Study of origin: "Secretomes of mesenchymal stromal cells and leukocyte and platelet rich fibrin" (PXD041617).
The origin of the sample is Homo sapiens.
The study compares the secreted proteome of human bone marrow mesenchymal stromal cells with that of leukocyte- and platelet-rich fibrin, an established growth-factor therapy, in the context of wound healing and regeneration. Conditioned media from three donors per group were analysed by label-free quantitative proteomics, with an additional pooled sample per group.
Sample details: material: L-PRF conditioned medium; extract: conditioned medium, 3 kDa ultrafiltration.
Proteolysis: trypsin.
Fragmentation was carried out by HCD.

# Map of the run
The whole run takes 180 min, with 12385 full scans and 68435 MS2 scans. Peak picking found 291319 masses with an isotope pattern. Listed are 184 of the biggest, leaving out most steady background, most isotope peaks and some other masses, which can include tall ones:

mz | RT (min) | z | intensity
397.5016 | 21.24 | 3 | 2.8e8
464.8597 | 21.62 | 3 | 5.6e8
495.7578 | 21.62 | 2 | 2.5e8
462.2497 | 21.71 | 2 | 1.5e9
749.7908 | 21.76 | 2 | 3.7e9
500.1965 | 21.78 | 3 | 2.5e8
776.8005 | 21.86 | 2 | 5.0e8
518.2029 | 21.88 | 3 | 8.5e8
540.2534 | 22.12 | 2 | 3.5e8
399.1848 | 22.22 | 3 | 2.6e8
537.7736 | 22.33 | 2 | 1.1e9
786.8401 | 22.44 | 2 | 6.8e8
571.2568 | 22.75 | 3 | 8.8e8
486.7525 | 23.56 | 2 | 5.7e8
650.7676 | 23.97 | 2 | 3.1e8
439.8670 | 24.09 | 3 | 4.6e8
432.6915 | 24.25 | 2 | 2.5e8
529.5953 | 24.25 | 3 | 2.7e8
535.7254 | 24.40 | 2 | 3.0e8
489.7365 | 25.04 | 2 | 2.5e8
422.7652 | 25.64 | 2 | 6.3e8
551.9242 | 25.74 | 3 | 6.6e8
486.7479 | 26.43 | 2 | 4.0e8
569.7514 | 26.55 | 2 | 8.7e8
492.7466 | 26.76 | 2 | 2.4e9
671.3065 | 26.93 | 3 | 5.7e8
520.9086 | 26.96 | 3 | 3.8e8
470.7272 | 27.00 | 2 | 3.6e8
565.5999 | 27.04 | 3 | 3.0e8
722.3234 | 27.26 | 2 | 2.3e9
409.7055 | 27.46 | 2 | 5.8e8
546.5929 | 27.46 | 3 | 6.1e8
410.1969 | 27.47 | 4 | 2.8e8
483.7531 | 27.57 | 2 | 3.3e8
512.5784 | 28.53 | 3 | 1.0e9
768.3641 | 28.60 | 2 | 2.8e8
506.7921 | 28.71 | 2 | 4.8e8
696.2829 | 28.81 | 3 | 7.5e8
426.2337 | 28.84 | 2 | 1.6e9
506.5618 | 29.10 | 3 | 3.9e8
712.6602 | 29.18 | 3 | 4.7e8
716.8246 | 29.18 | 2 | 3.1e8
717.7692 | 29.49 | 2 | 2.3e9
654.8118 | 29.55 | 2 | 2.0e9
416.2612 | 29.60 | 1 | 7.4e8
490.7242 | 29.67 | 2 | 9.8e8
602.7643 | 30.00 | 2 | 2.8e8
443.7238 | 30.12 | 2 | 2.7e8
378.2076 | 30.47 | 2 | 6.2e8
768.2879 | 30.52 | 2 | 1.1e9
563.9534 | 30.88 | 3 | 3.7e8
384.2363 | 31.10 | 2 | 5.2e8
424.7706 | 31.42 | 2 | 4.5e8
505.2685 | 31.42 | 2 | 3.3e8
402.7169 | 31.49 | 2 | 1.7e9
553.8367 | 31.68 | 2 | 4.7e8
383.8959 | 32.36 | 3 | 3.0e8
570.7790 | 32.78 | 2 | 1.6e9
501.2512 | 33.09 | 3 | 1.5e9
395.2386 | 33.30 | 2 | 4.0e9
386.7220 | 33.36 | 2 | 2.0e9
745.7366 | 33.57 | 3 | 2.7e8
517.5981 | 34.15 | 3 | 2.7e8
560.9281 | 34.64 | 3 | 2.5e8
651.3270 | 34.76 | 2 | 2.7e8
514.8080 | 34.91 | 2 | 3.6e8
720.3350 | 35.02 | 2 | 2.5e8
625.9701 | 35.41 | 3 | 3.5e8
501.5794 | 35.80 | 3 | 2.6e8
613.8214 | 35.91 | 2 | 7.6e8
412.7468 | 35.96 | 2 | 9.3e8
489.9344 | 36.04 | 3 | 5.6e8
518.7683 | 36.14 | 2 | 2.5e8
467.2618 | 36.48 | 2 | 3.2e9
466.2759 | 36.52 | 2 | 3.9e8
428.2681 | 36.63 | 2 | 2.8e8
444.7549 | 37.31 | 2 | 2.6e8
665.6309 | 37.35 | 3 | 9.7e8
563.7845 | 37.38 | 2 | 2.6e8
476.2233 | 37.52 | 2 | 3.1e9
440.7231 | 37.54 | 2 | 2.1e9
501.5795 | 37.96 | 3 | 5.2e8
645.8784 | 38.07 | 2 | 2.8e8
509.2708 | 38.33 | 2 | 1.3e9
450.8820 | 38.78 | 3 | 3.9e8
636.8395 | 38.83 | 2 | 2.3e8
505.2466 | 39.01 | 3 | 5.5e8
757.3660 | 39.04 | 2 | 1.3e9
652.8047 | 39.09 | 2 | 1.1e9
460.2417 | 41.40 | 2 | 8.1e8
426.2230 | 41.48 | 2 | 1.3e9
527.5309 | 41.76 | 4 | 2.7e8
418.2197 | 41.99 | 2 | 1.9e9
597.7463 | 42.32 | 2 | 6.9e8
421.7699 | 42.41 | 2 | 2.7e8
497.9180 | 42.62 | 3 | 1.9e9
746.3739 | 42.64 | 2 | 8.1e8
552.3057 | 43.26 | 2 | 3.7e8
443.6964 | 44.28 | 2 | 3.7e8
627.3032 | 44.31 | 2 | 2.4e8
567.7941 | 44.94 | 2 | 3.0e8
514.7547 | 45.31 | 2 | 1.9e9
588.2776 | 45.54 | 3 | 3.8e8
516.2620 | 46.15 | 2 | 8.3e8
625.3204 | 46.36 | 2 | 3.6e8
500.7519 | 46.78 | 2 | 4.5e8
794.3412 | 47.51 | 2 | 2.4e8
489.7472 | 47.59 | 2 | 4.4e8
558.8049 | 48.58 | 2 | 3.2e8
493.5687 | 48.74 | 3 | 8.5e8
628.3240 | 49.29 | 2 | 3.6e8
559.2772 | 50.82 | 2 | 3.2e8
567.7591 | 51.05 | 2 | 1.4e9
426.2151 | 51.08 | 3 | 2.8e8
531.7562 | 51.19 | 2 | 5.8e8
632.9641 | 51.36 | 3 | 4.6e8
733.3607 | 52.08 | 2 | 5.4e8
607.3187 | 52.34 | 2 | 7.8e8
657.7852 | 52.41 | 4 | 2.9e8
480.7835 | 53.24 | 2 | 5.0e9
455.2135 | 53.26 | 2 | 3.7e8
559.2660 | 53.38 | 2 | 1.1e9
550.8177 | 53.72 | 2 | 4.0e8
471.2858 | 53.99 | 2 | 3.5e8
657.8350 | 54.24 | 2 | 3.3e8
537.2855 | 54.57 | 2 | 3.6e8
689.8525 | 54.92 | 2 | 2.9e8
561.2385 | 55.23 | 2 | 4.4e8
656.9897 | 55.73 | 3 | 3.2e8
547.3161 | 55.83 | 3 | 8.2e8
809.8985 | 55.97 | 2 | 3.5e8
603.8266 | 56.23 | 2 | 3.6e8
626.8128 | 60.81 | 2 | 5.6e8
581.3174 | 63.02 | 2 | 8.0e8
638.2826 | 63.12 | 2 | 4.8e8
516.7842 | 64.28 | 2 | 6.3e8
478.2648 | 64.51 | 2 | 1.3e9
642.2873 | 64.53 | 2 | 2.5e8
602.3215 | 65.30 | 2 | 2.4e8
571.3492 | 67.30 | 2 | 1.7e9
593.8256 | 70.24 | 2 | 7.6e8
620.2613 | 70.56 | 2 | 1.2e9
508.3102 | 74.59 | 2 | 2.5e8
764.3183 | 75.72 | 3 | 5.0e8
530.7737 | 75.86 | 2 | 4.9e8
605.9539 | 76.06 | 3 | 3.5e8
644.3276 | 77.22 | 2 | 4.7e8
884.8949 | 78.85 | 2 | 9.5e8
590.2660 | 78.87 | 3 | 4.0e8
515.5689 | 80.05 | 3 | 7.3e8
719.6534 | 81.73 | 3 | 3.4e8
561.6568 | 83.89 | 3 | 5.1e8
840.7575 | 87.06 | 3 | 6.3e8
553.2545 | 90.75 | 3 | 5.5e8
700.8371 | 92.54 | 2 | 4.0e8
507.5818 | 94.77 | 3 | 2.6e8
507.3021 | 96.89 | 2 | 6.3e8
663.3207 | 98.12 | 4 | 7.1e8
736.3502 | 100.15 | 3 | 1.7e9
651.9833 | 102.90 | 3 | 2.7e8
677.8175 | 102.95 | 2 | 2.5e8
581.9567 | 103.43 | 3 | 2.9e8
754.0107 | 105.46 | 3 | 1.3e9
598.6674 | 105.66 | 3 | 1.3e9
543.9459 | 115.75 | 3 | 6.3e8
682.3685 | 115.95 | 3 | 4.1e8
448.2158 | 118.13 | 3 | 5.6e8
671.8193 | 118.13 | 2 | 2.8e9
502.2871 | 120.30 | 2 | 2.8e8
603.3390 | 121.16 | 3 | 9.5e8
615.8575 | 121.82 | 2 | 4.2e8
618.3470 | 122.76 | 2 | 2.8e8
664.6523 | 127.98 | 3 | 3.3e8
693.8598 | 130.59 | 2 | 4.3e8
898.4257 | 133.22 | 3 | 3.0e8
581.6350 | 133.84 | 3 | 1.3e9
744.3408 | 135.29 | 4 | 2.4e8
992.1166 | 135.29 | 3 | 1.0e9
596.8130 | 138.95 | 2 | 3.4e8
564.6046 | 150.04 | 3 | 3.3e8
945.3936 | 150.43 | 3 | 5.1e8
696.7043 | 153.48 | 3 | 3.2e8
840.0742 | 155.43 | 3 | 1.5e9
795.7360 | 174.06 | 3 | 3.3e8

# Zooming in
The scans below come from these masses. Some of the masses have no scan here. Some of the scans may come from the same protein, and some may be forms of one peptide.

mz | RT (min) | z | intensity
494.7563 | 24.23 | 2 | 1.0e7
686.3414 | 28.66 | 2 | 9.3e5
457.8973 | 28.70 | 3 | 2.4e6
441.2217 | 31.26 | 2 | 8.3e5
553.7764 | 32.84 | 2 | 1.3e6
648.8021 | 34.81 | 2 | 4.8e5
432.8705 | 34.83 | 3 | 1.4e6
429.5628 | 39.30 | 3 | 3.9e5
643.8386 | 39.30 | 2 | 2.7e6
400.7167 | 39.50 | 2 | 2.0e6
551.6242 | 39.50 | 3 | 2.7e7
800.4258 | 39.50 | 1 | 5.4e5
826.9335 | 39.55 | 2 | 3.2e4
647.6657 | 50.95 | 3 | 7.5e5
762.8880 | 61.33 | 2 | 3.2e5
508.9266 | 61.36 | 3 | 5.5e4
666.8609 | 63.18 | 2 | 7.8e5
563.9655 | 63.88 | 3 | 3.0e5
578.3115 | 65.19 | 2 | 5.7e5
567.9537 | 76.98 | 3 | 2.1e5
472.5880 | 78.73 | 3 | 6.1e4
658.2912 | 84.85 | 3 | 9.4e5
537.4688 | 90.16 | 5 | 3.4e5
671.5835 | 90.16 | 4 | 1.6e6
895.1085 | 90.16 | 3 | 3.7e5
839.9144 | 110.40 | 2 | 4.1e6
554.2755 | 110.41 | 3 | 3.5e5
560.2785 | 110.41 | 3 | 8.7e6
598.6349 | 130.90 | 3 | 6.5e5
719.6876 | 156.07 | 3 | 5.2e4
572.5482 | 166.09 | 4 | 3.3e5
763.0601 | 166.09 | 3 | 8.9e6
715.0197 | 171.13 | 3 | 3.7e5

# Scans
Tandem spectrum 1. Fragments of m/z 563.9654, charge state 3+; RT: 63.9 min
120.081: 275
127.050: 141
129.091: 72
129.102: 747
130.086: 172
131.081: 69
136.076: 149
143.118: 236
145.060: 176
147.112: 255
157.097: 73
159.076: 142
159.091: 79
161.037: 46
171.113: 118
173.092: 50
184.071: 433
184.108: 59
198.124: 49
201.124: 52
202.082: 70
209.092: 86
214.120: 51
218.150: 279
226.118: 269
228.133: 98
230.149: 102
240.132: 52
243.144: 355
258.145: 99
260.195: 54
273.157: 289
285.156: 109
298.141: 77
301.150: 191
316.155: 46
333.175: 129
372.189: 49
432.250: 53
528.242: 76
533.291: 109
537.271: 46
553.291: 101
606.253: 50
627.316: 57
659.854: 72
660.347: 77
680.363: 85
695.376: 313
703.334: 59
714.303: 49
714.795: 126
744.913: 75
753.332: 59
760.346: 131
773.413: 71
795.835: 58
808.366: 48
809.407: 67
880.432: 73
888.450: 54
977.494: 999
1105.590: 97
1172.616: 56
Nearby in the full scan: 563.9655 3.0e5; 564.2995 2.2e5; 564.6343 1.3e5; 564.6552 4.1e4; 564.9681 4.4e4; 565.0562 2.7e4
Putative IDs:
- [Carbamyl]-TGVAVNKPAEFTVDAK	0.90
Source protein: Filamin-A (FLNA, P21333)
Peak annotations: {"120.081": "immonium F", "129.102": "y1-H2O", "130.086": "y1-NH3", "143.118": "internal VA-CO", "145.060": "b1", "147.112": "y1", "157.097": "internal GV", "171.113": "internal VA", "184.071": "b2-H2O", "201.124": "y2-NH3", "202.082": "b2", "214.120": "internal VN", "218.150": "y2", "228.133": "internal GVA", "243.144": "internal NK", "258.145": "y5-H2O²⁺", "273.157": "a3", "285.156": "internal AVN", "298.141": "internal PAE", "301.150": "b3", "316.155": "y3-NH3", "333.175": "y3", "372.189": "b4", "432.250": "y4", "533.291": "y5", "553.291": "y10²⁺", "659.854": "y12²⁺", "680.363": "y6", "695.376": "y13²⁺", "744.913": "y14²⁺", "773.413": "y15²⁺", "809.407": "y7", "880.432": "y8", "977.494": "y9", "1105.590": "y10"}

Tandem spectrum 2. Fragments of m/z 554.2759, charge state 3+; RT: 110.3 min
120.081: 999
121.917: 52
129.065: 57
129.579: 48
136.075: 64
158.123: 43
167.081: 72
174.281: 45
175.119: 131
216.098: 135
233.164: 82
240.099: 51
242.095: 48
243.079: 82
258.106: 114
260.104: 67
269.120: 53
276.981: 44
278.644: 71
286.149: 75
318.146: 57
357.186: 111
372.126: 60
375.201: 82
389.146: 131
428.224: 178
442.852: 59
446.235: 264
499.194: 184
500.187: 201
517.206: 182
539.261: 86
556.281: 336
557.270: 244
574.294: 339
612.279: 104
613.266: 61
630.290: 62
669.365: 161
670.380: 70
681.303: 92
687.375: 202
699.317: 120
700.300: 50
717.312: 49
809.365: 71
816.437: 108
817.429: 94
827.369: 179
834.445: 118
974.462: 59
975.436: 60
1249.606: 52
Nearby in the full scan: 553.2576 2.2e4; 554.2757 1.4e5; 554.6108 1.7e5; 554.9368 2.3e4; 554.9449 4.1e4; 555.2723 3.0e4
Putative IDs: no peptide assigned

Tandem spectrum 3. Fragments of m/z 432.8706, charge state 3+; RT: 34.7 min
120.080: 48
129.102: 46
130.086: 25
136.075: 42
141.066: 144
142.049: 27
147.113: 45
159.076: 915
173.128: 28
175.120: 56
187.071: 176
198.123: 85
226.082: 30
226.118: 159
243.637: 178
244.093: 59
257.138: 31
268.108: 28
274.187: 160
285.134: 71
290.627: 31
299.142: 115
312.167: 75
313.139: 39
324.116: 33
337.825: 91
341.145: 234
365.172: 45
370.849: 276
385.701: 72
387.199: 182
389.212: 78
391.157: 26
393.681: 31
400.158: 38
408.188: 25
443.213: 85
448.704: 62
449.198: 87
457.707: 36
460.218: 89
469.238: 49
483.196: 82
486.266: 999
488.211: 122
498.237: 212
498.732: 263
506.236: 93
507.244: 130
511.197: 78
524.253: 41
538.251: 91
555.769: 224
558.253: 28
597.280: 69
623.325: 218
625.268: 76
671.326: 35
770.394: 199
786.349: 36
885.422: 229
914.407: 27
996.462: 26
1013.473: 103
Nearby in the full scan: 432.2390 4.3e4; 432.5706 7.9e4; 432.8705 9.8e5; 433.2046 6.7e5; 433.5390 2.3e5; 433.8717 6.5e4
Putative IDs:
- DAPQDFHPDRV	0.99
Source protein: Filamin-A (FLNA, P21333)
Peak annotations: {"120.080": "immonium F", "159.076": "a2", "187.071": "b2", "198.123": "internal PQ-CO", "226.118": "internal PQ", "243.637": "y4²⁺", "244.093": "internal QD", "257.138": "internal FH-CO", "274.187": "y2", "285.134": "internal FH", "312.167": "y5²⁺", "341.145": "internal PQD", "370.849": "y9³⁺", "385.701": "y6²⁺", "389.212": "y3", "400.158": "internal DFH", "443.213": "y7²⁺", "469.238": "y4-NH3", "486.266": "y4", "488.211": "internal PQDF", "498.237": "y8-H2O²⁺", "498.732": "y8-NH3²⁺", "507.244": "y8²⁺", "555.769": "y9²⁺", "623.325": "y5", "625.268": "internal PQDFH", "770.394": "y6", "885.422": "y7", "996.462": "y8-NH3", "1013.473": "y8"}

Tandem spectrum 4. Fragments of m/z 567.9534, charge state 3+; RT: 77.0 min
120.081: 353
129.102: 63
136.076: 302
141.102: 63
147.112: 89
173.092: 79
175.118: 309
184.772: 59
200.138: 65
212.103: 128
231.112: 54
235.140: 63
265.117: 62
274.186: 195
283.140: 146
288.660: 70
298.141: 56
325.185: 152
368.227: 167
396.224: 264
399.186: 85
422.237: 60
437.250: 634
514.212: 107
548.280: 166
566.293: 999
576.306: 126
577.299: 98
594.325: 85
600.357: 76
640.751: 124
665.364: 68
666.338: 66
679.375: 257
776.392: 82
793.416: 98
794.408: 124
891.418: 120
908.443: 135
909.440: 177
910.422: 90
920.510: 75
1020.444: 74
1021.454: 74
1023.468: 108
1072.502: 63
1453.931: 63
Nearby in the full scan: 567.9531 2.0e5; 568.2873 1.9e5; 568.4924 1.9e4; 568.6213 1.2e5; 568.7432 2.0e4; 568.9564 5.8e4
Putative IDs:
- APNLPTAEDNLEYVR	0.98
Source protein: Crk-like protein (CRKL, P46109)
Peak annotations: {"136.076": "immonium Y", "141.102": "a2", "173.092": "internal TA", "175.118": "y1", "212.103": "internal PN", "274.186": "y2", "283.140": "b3", "325.185": "internal PNL", "368.227": "a4", "396.224": "b4", "399.186": "internal PTAE", "422.237": "internal PNLP", "437.250": "y3", "514.212": "internal PTAED", "548.280": "y4-H2O", "566.293": "y4", "576.306": "b6-H2O", "577.299": "b6-NH3", "594.325": "b6", "665.364": "b7", "679.375": "y5", "776.392": "b8-H2O", "793.416": "y6", "794.408": "b8", "891.418": "b9-H2O", "908.443": "y7", "909.440": "b9", "1020.444": "y8-NH3", "1021.454": "y8-NH3 iso1", "1023.468": "b10"}

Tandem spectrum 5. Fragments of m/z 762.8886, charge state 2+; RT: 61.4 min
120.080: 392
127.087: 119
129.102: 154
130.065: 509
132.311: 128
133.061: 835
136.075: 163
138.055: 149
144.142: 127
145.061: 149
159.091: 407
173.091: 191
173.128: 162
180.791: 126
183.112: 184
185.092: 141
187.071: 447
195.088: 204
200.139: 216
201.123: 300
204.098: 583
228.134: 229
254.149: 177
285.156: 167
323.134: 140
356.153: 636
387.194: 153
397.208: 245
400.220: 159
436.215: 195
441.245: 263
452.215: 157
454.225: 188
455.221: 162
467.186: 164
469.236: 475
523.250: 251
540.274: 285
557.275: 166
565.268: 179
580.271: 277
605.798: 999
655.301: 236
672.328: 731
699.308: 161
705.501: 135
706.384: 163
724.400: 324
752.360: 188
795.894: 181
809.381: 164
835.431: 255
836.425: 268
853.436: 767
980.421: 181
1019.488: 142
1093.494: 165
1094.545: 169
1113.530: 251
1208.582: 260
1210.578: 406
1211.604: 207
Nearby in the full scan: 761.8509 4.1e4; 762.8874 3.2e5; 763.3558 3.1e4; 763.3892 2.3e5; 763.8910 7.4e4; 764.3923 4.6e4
Putative IDs:
- VTAQGPGLEPSGNIAN	0.99
Source protein: Filamin-A (FLNA, P21333)
Peak annotations: {"133.061": "y1", "173.128": "a2", "183.112": "b2-H2O", "187.071": "y2-NH3", "201.123": "b2", "204.098": "y2", "254.149": "b3-H2O", "285.156": "internal GNI", "356.153": "internal PSGN", "397.208": "internal PGLE", "400.220": "b4", "469.236": "internal PSGNI", "540.274": "internal PSGNIA", "557.275": "y6-H2O", "655.301": "y7-NH3", "672.328": "y7", "706.384": "b8-H2O", "724.400": "b8", "835.431": "b9-H2O", "836.425": "b9-NH3", "853.436": "b9", "1094.545": "b12", "1208.582": "b13"}

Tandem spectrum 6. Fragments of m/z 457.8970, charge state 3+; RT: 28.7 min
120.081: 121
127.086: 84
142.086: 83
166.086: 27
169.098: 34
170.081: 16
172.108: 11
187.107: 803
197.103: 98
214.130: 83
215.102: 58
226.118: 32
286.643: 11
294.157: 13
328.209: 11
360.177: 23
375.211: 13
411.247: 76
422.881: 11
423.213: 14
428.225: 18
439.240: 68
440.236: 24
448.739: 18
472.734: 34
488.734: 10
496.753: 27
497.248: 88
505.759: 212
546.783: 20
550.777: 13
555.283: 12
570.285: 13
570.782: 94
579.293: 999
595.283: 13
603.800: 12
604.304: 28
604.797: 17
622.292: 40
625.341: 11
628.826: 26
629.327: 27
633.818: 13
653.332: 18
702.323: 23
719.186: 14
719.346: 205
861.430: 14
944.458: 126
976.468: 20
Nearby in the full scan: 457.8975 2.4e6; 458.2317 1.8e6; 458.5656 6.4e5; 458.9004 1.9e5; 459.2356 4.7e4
Putative IDs:
- DVGRPQPGRENF	0.99
Source protein: Transgelin-2 (TAGLN2, P37802)
Peak annotations: {"120.081": "immonium F", "166.086": "y1", "187.107": "a2", "214.130": "internal GR", "215.102": "b2", "226.118": "internal PQ", "360.177": "y6²⁺", "428.225": "b4", "439.240": "internal GRPQ", "472.734": "y8²⁺", "546.783": "b10²⁺", "550.777": "y9²⁺", "570.285": "y10-H2O²⁺", "570.782": "y10-NH3²⁺", "579.293": "y10²⁺", "595.283": "b11-NH3²⁺", "603.800": "b11²⁺", "622.292": "y5", "625.341": "a6", "628.826": "y11²⁺", "629.327": "y11²⁺ iso1", "653.332": "b6", "702.323": "y6-NH3", "719.346": "y6", "944.458": "y8"}

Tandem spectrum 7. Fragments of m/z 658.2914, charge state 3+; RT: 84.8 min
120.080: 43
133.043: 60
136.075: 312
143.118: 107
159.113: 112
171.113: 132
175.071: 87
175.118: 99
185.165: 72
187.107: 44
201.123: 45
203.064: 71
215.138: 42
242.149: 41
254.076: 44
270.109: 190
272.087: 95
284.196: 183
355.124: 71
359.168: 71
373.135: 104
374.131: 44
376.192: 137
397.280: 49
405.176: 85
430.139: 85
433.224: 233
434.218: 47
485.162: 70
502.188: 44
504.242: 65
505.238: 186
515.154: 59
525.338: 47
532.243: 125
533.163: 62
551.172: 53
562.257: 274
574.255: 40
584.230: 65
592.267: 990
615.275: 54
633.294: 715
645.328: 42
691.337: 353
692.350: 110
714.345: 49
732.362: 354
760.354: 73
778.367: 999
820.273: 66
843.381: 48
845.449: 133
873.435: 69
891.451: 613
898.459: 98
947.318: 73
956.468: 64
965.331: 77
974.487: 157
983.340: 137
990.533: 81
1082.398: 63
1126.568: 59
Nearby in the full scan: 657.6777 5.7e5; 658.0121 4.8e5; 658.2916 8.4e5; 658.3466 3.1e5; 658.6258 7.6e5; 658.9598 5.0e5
Putative IDs:
- DSSTC[Carbamidomethyl]PGDYVLSVSENSR	0.99
Source protein: Crk-like protein (CRKL, P46109)
Peak annotations: {"133.043": "immonium C(cam)", "136.075": "immonium Y", "159.113": "internal SV-CO", "175.071": "a2", "175.118": "y1", "187.107": "internal SV", "201.123": "internal LS", "203.064": "b2", "270.109": "internal PGD", "272.087": "b3-H2O", "359.168": "y3-NH3", "373.135": "b4-H2O", "376.192": "y3", "430.139": "internal C[Carbamidomethyl]PGD", "505.238": "y4", "533.163": "b5-H2O", "551.172": "b5", "574.255": "y5-H2O", "592.267": "y5", "691.337": "y6", "760.354": "y7-H2O", "778.367": "y7", "820.273": "b8", "873.435": "y8-H2O", "891.451": "y8", "965.331": "b9-H2O", "983.340": "b9", "990.533": "y9", "1082.398": "b10"}
Probable co-eluting peptide: AVILQGSNDVELVAEGNSR, charge 3, m/z 657.68; its peaks: b2 171.113, b3 284.196, b4 397.280, b5 525.338, y5 562.257, y6 633.294, y7 732.362, y8 845.449, b9 898.459, y9 974.487, b11 1126.568

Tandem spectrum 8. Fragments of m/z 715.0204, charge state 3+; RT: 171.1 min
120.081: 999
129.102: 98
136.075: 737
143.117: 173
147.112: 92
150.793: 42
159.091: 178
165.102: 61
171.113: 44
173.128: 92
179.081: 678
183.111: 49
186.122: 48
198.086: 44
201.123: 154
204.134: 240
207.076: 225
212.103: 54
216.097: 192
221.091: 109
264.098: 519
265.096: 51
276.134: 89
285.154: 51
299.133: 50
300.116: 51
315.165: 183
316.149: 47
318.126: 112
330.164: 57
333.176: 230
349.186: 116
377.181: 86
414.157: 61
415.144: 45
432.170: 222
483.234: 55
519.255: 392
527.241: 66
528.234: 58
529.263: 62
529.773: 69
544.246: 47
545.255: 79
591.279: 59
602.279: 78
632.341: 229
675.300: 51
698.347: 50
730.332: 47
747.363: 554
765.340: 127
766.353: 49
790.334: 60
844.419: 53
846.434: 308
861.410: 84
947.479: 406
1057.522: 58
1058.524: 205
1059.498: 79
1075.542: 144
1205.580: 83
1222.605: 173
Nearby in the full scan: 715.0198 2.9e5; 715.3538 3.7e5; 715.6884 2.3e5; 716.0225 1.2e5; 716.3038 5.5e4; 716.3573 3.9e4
Putative IDs:
- [Carbamyl]-YGINTTDIFQTVDLWEGK	0.85
- something unlisted	0.15
Source protein: Transgelin-2 (TAGLN2, P37802)
Peak annotations: {"120.081": "immonium F", "129.102": "y1-H2O", "136.075": "immonium Y", "143.117": "internal GI-CO", "147.112": "y1", "159.091": "immonium W", "171.113": "internal GI", "173.128": "internal TV-CO", "179.081": "a1", "183.111": "internal TV-H2O", "186.122": "y2-H2O", "198.086": "internal NT-H2O", "201.123": "internal TV", "204.134": "y2", "207.076": "b1", "216.097": "internal NT", "264.098": "b2", "276.134": "internal FQ", "285.154": "internal GIN", "315.165": "y3-H2O", "316.149": "y3-NH3", "330.164": "internal TDI", "333.176": "y3", "349.186": "a3", "377.181": "b3", "432.170": "internal NTTD", "519.255": "y4", "632.341": "y5", "747.363": "y6", "790.334": "b7-H2O", "846.434": "y7", "947.479": "y8", "1057.522": "y9-H2O", "1075.542": "y9", "1205.580": "y10-NH3", "1222.605": "y10"}

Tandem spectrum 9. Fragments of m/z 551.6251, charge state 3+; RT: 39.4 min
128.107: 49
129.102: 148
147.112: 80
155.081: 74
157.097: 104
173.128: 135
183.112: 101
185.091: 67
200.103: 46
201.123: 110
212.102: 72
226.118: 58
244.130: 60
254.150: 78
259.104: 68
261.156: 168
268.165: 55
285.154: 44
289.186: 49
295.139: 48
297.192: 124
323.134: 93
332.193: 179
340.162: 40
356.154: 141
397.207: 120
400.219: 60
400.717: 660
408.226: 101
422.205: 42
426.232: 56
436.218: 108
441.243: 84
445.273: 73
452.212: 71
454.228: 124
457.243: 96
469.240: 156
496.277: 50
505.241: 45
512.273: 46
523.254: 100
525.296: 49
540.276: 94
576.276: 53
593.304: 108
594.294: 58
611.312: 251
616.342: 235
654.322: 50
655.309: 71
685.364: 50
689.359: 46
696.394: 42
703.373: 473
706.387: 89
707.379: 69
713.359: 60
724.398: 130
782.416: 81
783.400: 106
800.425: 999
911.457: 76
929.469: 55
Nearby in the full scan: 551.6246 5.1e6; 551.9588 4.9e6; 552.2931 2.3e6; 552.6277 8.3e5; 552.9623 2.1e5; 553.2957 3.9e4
Against scan 5, this peptide measures about 128.09 Da heavier. Shared peaks include that scan's b2, b4 and b8. Shifted by that mass: scan 5's y1 to 261.156 (y2 here), y2 to 332.193 (y3 here), y7 to 800.425 (y8 here).
Putative IDs:
- VTAQGPGLEPSGNIANK	0.99
Source protein: Filamin-A (FLNA, P21333)
Peak annotations: {"129.102": "y1-H2O", "147.112": "y1", "155.081": "internal GP", "157.097": "internal PS-CO", "173.128": "a2", "183.112": "b2-H2O", "185.091": "internal PS", "200.103": "internal AQ", "201.123": "b2", "212.102": "internal GPG", "244.130": "y2-NH3", "254.150": "b3-H2O", "259.104": "internal SGN", "261.156": "y2", "268.165": "internal PGL", "285.154": "internal GNI", "332.193": "y3", "340.162": "internal QGPG", "356.154": "internal PSGN", "397.207": "internal PGLE", "400.219": "b4", "400.717": "y8²⁺", "445.273": "y4", "457.243": "b5", "469.240": "internal PSGNI", "540.276": "internal PSGNIA", "593.304": "b7-H2O", "594.294": "b7-NH3", "611.312": "b7", "616.342": "y6", "685.364": "y7-H2O", "703.373": "y7", "706.387": "b8-H2O", "707.379": "b8-NH3", "724.398": "b8", "782.416": "y8-H2O", "783.400": "y8-NH3", "800.425": "y8", "911.457": "y9-H2O", "929.469": "y9"}

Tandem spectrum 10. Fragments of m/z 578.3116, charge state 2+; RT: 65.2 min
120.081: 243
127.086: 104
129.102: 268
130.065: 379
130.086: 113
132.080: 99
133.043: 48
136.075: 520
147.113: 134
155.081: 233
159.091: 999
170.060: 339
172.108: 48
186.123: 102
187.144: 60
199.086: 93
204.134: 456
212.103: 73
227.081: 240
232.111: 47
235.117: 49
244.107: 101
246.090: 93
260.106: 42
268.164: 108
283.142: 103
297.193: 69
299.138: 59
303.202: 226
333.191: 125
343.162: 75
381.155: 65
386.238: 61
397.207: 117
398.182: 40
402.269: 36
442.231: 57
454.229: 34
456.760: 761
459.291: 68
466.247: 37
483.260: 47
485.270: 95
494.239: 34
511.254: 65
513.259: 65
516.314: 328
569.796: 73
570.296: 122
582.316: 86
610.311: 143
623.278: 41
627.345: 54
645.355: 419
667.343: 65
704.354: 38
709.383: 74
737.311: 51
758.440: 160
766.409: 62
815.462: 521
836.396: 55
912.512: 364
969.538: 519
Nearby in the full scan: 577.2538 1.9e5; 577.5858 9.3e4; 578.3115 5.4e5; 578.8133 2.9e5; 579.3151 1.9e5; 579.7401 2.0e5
Putative IDs:
- WGPGLEGGVVGK	0.99
Source protein: Filamin-A (FLNA, P21333)
Peak annotations: {"127.086": "internal GP-CO", "129.102": "y1-H2O", "130.086": "y1-NH3", "147.113": "y1", "155.081": "internal GP", "159.091": "immonium W", "186.123": "y2-H2O", "204.134": "y2", "212.103": "internal GPG", "244.107": "b2", "268.164": "internal PGL", "303.202": "y3", "343.162": "internal EGGV", "397.207": "internal PGLE", "398.182": "b4", "402.269": "y4", "454.229": "internal PGLEG", "456.760": "y10²⁺", "459.291": "y5", "485.270": "y11²⁺", "511.254": "internal PGLEGG", "516.314": "y6", "569.796": "p-NH3²⁺", "627.345": "y7-H2O", "645.355": "y7", "758.440": "y8", "815.462": "y9", "912.512": "y10", "969.538": "y11"}

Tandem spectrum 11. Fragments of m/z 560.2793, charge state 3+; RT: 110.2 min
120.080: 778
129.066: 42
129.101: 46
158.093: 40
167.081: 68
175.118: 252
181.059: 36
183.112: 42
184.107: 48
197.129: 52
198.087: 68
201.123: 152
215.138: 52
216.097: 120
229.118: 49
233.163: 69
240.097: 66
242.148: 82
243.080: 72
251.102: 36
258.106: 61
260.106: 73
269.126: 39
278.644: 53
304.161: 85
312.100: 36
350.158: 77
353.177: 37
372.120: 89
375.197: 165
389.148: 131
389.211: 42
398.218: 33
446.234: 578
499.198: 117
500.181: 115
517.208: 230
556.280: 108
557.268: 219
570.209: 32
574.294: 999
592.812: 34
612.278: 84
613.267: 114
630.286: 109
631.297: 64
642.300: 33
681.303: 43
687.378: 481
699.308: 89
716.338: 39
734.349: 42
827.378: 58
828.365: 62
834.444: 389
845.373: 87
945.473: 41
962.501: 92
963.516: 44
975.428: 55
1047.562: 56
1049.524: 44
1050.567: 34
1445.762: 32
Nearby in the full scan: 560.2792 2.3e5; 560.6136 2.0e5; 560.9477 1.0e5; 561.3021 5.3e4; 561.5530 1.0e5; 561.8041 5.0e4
Putative IDs:
- QMEQISQFLQAAER	0.99
Source protein: Transgelin-2 (TAGLN2, P37802)
Peak annotations: {"120.080": "immonium F", "158.093": "y1-NH3", "175.118": "y1", "183.112": "internal IS-H2O", "198.087": "internal SQ-H2O", "201.123": "internal IS", "216.097": "internal SQ", "240.097": "internal EQ-H2O", "242.148": "internal QI", "243.080": "b2-NH3", "258.106": "internal EQ", "260.106": "b2", "278.644": "y5-H2O²⁺", "304.161": "y2", "372.120": "b3-NH3", "375.197": "y3", "389.148": "b3", "446.234": "y4", "499.198": "b4-H2O", "500.181": "b4-NH3", "517.208": "b4", "556.280": "y5-H2O", "557.268": "y5-NH3", "574.294": "y5", "612.278": "b5-H2O", "613.267": "b5-NH3", "630.286": "b5", "687.378": "y6", "699.308": "b6-H2O", "827.378": "b7-H2O", "834.444": "y7", "845.373": "b7", "945.473": "y8-NH3", "962.501": "y8", "975.428": "b8-NH3", "1049.524": "y9"}

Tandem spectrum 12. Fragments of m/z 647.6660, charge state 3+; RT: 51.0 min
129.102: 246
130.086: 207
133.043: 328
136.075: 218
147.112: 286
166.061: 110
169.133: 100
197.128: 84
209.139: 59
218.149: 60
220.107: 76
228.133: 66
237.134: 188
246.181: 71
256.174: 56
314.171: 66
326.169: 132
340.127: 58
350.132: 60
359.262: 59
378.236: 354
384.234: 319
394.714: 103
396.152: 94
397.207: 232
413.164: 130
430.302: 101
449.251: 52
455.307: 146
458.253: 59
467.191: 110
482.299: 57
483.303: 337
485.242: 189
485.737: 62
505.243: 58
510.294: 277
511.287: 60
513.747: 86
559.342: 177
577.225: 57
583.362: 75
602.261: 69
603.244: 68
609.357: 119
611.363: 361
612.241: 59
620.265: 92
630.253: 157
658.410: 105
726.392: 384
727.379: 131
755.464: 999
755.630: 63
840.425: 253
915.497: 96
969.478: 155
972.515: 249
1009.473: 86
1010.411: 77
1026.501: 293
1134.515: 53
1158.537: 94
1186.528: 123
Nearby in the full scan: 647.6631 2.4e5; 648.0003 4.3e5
Putative IDs:
- RVQVQDNEGC[Carbamidomethyl]PVEALVK	0.99
Source protein: Filamin-A (FLNA, P21333)
Peak annotations: {"129.102": "y1-H2O", "130.086": "y1-NH3", "133.043": "immonium C(cam)", "147.112": "y1", "169.133": "internal PV-CO", "197.128": "internal PV", "228.133": "internal VQ", "246.181": "y2", "256.174": "b2", "314.171": "internal EAL", "326.169": "internal PVE", "359.262": "y3", "378.236": "y7²⁺", "384.234": "b3", "397.207": "internal PVEA", "430.302": "y4", "449.251": "y8-H2O²⁺", "455.307": "a4", "458.253": "y8²⁺", "483.303": "b4", "485.242": "b8²⁺", "505.243": "b9-NH3²⁺", "510.294": "internal PVEAL", "513.747": "b9²⁺", "559.342": "y5", "583.362": "a5", "609.357": "internal PVEALV", "611.363": "b5", "658.410": "y6", "726.392": "b6", "755.464": "y7", "840.425": "b7", "915.497": "y8", "969.478": "b8", "972.515": "y9", "1009.473": "b9-NH3", "1026.501": "b9", "1158.537": "a10", "1186.528": "b10"}

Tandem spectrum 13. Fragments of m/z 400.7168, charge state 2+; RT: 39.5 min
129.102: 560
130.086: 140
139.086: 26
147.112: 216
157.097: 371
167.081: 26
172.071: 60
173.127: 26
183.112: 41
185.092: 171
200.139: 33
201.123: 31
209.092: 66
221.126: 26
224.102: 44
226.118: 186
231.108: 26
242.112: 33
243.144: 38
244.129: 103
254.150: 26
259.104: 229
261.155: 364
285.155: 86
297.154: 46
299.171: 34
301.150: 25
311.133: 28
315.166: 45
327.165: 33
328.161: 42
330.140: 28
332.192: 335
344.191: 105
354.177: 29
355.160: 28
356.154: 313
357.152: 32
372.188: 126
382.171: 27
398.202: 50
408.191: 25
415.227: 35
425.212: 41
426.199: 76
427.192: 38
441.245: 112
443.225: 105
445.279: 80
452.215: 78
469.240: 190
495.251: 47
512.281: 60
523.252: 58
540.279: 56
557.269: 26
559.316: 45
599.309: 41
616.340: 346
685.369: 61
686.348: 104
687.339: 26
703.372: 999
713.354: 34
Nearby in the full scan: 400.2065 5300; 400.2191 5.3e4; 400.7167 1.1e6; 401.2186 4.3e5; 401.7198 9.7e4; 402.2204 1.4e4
Compared with scan 9, this peptide measures about 852.43 Da lighter. The two peak together, so the shorter may have broken off the longer in the ion source. The peaks in common include that scan's y1, y2, y3, y4, y6 and y7.
Putative IDs:
- PSGNIANK	0.99
Source protein: Filamin-A (FLNA, P21333)
Peak annotations: {"129.102": "y1-H2O", "130.086": "y1-NH3", "147.112": "y1", "157.097": "a2", "167.081": "b2-H2O", "172.071": "internal GN", "185.092": "b2", "224.102": "b3-H2O", "242.112": "b3", "243.144": "y2-H2O", "244.129": "y2-NH3", "259.104": "internal SGN", "261.155": "y2", "285.155": "internal GNI", "299.171": "internal NIA", "315.166": "y3-NH3", "328.161": "a4", "332.192": "y3", "356.154": "b4", "372.188": "internal SGNI", "441.245": "a5", "445.279": "y4", "452.215": "b5-NH3", "469.240": "b5", "512.281": "a6", "523.252": "b6-NH3", "540.279": "b6", "559.316": "y5", "599.309": "y6-NH3", "616.340": "y6", "686.348": "y7-NH3", "703.372": "y7"}

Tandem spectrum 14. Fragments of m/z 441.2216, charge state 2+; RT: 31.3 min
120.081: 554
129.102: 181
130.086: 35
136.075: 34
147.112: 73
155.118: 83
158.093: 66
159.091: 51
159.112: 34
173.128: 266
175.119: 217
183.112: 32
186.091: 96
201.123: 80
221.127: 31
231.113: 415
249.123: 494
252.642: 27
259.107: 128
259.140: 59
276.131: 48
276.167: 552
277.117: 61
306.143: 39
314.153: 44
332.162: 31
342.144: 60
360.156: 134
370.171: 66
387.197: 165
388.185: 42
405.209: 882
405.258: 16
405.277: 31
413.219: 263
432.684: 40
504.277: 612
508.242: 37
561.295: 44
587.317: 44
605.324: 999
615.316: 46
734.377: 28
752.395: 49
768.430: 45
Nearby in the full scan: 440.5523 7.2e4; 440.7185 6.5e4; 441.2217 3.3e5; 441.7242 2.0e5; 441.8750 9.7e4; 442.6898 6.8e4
Putative IDs:
- EFTVETR	0.99
Source protein: Filamin-A (FLNA, P21333)
Peak annotations: {"120.081": "immonium F", "158.093": "y1-NH3", "173.128": "internal TV-CO", "175.119": "y1", "183.112": "internal TV-H2O", "201.123": "internal TV", "249.123": "a2", "252.642": "y4²⁺", "259.107": "b2-H2O", "259.140": "y2-NH3", "276.167": "y2", "277.117": "b2", "360.156": "b3-H2O", "387.197": "y3-H2O", "388.185": "y3-NH3", "405.209": "y3", "504.277": "y4", "587.317": "y5-H2O", "605.324": "y5", "734.377": "y6-H2O", "752.395": "y6"}

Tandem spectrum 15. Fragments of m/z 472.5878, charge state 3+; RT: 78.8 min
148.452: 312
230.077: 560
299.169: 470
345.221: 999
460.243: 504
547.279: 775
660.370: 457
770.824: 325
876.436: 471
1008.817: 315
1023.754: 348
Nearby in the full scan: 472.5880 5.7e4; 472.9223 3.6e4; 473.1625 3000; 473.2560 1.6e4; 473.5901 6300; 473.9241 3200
Putative IDs:
- IANLQTDLSDGLR	0.99
Source protein: Filamin-A (FLNA, P21333)
Peak annotations: {"299.169": "b3", "345.221": "y3", "460.243": "y4", "547.279": "y5", "660.370": "y6", "876.436": "y8"}

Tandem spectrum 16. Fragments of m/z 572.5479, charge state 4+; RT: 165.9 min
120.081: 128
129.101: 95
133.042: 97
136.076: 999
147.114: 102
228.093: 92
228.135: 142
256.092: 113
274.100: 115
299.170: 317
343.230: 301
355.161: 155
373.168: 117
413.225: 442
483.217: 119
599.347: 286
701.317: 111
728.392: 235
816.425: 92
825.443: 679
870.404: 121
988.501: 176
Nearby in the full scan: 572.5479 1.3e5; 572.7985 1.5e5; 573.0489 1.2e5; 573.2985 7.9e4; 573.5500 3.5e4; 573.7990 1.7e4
Putative IDs:
- DGTVLC[Carbamidomethyl]ELINALYPEGQAPVK	0.90
Source protein: Transgelin-2 (TAGLN2, P37802)
Peak annotations: {"129.101": "y1-H2O", "133.042": "immonium C(cam)", "136.076": "immonium Y", "147.114": "y1", "228.135": "internal IN", "256.092": "b3-H2O", "274.100": "b3", "299.170": "internal INA", "343.230": "y3", "355.161": "b4-H2O", "373.168": "b4", "413.225": "y8²⁺", "483.217": "internal PEGQA", "599.347": "y6", "728.392": "y7", "825.443": "y8", "870.404": "b8-H2O", "988.501": "y9"}

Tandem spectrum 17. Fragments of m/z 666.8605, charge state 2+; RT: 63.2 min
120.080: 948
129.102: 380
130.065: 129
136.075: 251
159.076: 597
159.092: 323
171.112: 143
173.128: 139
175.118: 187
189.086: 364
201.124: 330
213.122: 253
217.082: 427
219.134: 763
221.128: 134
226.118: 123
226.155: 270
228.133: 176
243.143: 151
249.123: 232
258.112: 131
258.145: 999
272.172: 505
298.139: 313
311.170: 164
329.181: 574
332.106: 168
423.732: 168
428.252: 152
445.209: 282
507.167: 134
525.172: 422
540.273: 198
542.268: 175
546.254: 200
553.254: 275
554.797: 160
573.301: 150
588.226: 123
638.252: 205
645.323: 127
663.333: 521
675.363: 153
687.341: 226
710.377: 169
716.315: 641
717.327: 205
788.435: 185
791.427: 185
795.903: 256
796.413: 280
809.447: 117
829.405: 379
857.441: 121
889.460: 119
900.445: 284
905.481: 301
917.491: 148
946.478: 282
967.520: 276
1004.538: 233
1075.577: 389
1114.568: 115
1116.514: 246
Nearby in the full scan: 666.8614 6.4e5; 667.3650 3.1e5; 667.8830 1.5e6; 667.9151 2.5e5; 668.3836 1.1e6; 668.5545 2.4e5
Putative IDs:
- TGVAVNKPAEFTV	0.99
Source protein: Filamin-A (FLNA, P21333)
Peak annotations: {"120.080": "immonium F", "159.076": "b2", "201.124": "y2-H2O", "219.134": "y2", "228.133": "internal GVA", "258.145": "b3", "298.139": "internal PAE", "311.170": "b4-H2O", "329.181": "b4", "428.252": "b5", "445.209": "internal PAEF", "546.254": "internal PAEFT", "645.323": "y6-H2O", "663.333": "y6", "791.427": "y7", "905.481": "y8", "967.520": "b10", "1004.538": "y9", "1075.577": "y10"}

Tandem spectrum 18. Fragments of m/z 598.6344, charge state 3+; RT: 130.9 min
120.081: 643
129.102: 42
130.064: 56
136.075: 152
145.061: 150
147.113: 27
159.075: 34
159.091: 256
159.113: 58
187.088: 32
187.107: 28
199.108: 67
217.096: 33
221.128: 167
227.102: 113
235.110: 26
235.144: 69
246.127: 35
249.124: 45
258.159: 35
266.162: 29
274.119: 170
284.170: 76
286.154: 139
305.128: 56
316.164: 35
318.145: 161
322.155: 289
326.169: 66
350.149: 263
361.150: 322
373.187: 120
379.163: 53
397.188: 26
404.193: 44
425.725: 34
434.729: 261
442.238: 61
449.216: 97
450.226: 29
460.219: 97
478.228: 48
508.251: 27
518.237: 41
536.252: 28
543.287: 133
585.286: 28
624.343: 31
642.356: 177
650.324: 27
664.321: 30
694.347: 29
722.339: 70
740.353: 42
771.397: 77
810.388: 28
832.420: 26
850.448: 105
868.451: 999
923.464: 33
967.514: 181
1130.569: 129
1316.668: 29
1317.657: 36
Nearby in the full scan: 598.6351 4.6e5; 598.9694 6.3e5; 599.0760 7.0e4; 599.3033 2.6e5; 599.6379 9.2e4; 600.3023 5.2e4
Putative IDs:
- [Carbamyl]-TFSVWYVPEVTGTHK	0.90
Source protein: Filamin-A (FLNA, P21333)
Peak annotations: {"120.081": "immonium F", "129.102": "y1-H2O", "136.075": "immonium Y", "145.061": "b1", "147.113": "y1", "159.075": "internal TG", "159.091": "immonium W", "159.113": "internal SV-CO", "187.107": "internal SV", "199.108": "internal PE-CO", "227.102": "internal PE", "258.159": "internal VW-CO", "266.162": "y2-H2O", "274.119": "b2-H2O", "284.170": "y2", "286.154": "internal VW", "322.155": "internal WY-CO", "326.169": "internal VPE", "350.149": "internal WY", "361.150": "b3-H2O", "373.187": "internal SVW", "379.163": "b3", "425.725": "y8-H2O²⁺", "434.729": "y8²⁺", "442.238": "y4", "449.216": "internal VWY", "460.219": "b4-H2O", "478.228": "b4", "536.252": "internal SVWY", "543.287": "y5", "585.286": "internal PEVTGT", "624.343": "y6-H2O", "642.356": "y6", "650.324": "y11-NH3²⁺", "771.397": "y7", "850.448": "y8-H2O", "868.451": "y8", "967.514": "y9", "1130.569": "y10", "1316.668": "y11"}

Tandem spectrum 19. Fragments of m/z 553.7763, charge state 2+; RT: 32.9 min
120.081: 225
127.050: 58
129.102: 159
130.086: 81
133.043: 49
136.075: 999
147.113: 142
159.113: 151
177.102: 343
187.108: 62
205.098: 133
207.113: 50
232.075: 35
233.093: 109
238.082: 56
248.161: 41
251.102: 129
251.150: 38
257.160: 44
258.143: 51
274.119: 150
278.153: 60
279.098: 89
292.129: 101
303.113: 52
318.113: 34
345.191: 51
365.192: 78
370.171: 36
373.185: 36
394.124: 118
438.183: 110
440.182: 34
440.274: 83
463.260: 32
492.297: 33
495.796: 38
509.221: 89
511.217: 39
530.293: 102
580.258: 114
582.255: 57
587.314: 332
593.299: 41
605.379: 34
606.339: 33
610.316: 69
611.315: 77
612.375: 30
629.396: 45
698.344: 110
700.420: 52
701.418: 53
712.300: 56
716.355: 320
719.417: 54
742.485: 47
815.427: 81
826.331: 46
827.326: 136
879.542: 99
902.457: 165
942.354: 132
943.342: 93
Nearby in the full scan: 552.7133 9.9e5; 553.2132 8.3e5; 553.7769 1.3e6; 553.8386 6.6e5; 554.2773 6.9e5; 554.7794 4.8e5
Putative IDs:
- GFSVEGPSQAK	0.98
Source protein: Filamin-A (FLNA, P21333)
Peak annotations: {"120.081": "immonium F", "129.102": "y1-H2O", "130.086": "y1-NH3", "147.113": "y1", "177.102": "a2", "205.098": "b2", "274.119": "b3-H2O", "292.129": "b3", "370.171": "internal GPSQ", "373.185": "b4-H2O", "530.293": "y5", "587.314": "y6", "698.344": "y7-H2O", "716.355": "y7", "815.427": "y8", "902.457": "y9"}

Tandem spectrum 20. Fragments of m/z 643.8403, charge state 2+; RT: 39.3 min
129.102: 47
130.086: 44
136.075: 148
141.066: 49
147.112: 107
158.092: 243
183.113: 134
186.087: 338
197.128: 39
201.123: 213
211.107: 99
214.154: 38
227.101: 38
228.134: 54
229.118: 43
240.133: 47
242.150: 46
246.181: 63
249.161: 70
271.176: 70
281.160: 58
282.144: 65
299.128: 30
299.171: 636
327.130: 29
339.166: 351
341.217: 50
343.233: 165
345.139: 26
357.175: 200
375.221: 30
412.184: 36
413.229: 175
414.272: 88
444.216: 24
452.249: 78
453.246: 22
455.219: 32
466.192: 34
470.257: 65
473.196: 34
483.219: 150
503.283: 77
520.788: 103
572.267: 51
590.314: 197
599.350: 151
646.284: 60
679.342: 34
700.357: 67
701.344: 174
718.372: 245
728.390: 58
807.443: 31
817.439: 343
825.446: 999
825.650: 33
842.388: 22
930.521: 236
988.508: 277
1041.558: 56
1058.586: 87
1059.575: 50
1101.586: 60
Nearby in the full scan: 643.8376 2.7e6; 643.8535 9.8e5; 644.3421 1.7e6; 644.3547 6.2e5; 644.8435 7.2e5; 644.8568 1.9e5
Relative to scan 16, the neutral mass is about 1000.50 Da lighter. The peaks in common include scan 16's y1, y3, y6, y7, y8, y8²⁺ and y9.
Putative IDs:
- NALYPEGQAPVK	0.99
Source protein: Transgelin-2 (TAGLN2, P37802)
Peak annotations: {"129.102": "y1-H2O", "130.086": "y1-NH3", "136.075": "immonium Y", "147.112": "y1", "158.092": "a2", "186.087": "b2", "197.128": "internal PV", "227.101": "internal PE", "246.181": "y2", "271.176": "a3", "281.160": "b3-H2O", "282.144": "b3-NH3", "299.171": "b3", "343.233": "y3", "412.184": "internal PEGQ", "413.229": "y8²⁺", "414.272": "y4", "483.219": "internal PEGQA", "599.350": "y6", "728.390": "y7", "825.446": "y8", "988.508": "y9", "1101.586": "y10"}

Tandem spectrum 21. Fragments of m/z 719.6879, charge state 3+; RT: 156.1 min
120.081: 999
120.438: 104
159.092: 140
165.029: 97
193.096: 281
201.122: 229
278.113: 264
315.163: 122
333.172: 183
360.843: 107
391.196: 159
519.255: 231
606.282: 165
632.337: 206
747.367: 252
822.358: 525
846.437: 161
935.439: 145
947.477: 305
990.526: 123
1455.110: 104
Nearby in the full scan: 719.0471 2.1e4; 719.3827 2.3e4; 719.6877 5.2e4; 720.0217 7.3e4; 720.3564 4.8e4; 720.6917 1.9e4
Against scan 8, the neutral mass is about 14.00 Da heavier. Shared peaks include that scan's y3, y4, y5, y6, y7 and y8.
Putative IDs:
- [Carbamidomethyl]-YGINTTDIFQTVDLWEGK	0.75
- something unlisted	0.25
Source protein: Transgelin-2 (TAGLN2, P37802), if the peptide is right
Peak annotations: {"120.081": "immonium F", "159.092": "immonium W", "193.096": "a1", "201.122": "internal TV", "278.113": "b2", "315.163": "y3-H2O", "333.172": "y3", "391.196": "b3", "519.255": "y4", "606.282": "b5", "632.337": "y5", "747.367": "y6", "822.358": "b7", "846.437": "y7", "935.439": "b8", "947.477": "y8"}

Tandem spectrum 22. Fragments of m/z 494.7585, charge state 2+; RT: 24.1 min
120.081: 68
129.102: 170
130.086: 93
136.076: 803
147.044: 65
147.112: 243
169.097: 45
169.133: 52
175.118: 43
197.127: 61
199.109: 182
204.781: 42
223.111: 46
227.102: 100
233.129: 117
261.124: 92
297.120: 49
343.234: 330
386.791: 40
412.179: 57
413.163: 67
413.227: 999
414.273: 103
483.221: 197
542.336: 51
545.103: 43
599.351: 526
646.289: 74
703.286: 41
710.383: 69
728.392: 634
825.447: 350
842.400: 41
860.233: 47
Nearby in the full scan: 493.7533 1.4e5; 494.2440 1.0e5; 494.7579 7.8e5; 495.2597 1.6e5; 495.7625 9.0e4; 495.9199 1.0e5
Against scan 20, this peptide measures about 298.16 Da lighter. Shared peaks include that scan's y1, y3, y4, y6, y7, y8 and y8²⁺.
Putative IDs:
- YPEGQAPVK	0.99
Source protein: Transgelin-2 (TAGLN2, P37802)
Peak annotations: {"129.102": "y1-H2O", "130.086": "y1-NH3", "136.076": "immonium Y", "147.112": "y1", "169.097": "internal AP", "169.133": "internal PV-CO", "197.127": "internal PV", "199.109": "internal PE-CO", "227.102": "internal PE", "233.129": "a2", "261.124": "b2", "343.234": "y3", "413.227": "y8²⁺", "414.273": "y4", "483.221": "internal PEGQA", "542.336": "y5", "599.351": "y6", "646.289": "b6", "710.383": "y7-H2O", "728.392": "y7", "825.447": "y8", "842.400": "b8"}

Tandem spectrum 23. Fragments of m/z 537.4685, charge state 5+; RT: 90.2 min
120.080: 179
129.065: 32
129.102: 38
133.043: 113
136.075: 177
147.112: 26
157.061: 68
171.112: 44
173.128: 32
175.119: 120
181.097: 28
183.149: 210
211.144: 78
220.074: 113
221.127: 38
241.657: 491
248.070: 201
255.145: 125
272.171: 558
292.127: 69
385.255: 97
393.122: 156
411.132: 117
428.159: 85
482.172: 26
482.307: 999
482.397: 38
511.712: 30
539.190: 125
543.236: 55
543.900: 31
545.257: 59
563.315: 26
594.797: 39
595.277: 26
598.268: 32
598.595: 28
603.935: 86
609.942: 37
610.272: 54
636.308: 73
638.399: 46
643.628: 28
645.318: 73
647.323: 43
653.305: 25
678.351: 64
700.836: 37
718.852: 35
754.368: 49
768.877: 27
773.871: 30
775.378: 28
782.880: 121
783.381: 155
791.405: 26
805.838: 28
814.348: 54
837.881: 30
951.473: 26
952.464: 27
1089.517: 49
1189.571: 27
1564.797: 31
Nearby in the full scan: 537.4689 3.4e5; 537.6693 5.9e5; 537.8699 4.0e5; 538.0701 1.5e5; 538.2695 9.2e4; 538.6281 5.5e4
Putative IDs:
- C[Carbamidomethyl]SYQPTMEGVHTVHVTFAGVPIPR	0.90
Source protein: Filamin-A (FLNA, P21333)
Peak annotations: {"120.080": "immonium F", "129.065": "internal AG", "133.043": "a1", "136.075": "immonium Y", "175.119": "y1", "183.149": "internal PI-CO", "211.144": "internal PI", "220.074": "a2", "241.657": "y4²⁺", "248.070": "b2", "255.145": "y2-NH3", "272.171": "y2", "292.127": "internal YQ", "385.255": "y3", "393.122": "b3-H2O", "411.132": "b3", "482.307": "y4", "539.190": "b4", "543.236": "b14³⁺", "609.942": "b16³⁺", "610.272": "b16³⁺ iso1", "638.399": "y6", "805.838": "b14-NH3²⁺", "814.348": "b14²⁺"}

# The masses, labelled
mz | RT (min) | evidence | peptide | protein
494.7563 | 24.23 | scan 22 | YPEGQAPVK | TAGLN2
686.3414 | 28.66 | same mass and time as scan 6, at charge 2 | DVGRPQPGRENF | TAGLN2
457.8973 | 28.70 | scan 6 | DVGRPQPGRENF | TAGLN2
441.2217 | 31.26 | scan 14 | EFTVETR | FLNA
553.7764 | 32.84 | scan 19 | GFSVEGPSQAK | FLNA
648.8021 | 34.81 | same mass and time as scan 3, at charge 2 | DAPQDFHPDRV | FLNA
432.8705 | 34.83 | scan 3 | DAPQDFHPDRV | FLNA
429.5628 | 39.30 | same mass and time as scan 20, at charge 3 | NALYPEGQAPVK | TAGLN2
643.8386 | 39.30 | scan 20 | NALYPEGQAPVK | TAGLN2
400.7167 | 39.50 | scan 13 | PSGNIANK | FLNA
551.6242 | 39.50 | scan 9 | VTAQGPGLEPSGNIANK | FLNA
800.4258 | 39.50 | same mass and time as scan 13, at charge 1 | PSGNIANK | FLNA
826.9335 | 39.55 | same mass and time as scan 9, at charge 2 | VTAQGPGLEPSGNIANK | FLNA
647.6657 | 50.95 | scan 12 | RVQVQDNEGC[Carbamidomethyl]PVEALVK | FLNA
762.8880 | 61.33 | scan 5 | VTAQGPGLEPSGNIAN | FLNA
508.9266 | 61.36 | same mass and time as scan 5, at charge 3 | VTAQGPGLEPSGNIAN | FLNA
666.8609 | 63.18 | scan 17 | TGVAVNKPAEFTV | FLNA
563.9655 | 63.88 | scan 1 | [Carbamyl]-TGVAVNKPAEFTVDAK | FLNA
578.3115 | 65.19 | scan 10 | WGPGLEGGVVGK | FLNA
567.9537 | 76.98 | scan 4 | APNLPTAEDNLEYVR | CRKL
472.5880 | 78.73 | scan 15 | IANLQTDLSDGLR | FLNA
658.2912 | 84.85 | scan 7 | DSSTC[Carbamidomethyl]PGDYVLSVSENSR | CRKL
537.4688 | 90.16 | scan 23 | C[Carbamidomethyl]SYQPTMEGVHTVHVTFAGVPIPR | FLNA
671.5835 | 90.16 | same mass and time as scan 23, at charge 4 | C[Carbamidomethyl]SYQPTMEGVHTVHVTFAGVPIPR | FLNA
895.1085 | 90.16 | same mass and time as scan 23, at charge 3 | C[Carbamidomethyl]SYQPTMEGVHTVHVTFAGVPIPR | FLNA
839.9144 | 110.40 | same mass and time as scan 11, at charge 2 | QMEQISQFLQAAER | TAGLN2
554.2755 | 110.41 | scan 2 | unknown | -
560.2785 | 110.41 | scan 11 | QMEQISQFLQAAER | TAGLN2
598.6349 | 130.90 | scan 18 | [Carbamyl]-TFSVWYVPEVTGTHK | FLNA
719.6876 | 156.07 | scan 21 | [Carbamidomethyl]-YGINTTDIFQTVDLWEGK (uncertain) | TAGLN2, if the peptide is right
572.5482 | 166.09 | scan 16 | DGTVLC[Carbamidomethyl]ELINALYPEGQAPVK | TAGLN2
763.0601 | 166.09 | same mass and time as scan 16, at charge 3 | DGTVLC[Carbamidomethyl]ELINALYPEGQAPVK | TAGLN2
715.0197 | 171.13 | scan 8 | [Carbamyl]-YGINTTDIFQTVDLWEGK | TAGLN2

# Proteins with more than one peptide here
- Scans 1, 3, 5, 9, 10, 12, 13, 14, 15, 17, 18, 19 and 23: 13 peptides of Filamin-A (FLNA, P21333). These scans cover residues 64-76, 303-309, 341-355, 384-400, 444-467, 582-593, 610-620, 665-675, 685-700 and 708-724 of its 2647 residues.
- Scans 4 and 7: 2 peptides of Crk-like protein (CRKL, P46109). These scans cover residues 40-57 and 115-129 of its 303 residues.
- Scans 6, 8, 11, 16, 20 and 22: 6 peptides of Transgelin-2 (TAGLN2, P37802). These scans cover residues 41-52, 58-78 and 89-120 of its 199 residues. Scan 21 may belong here too.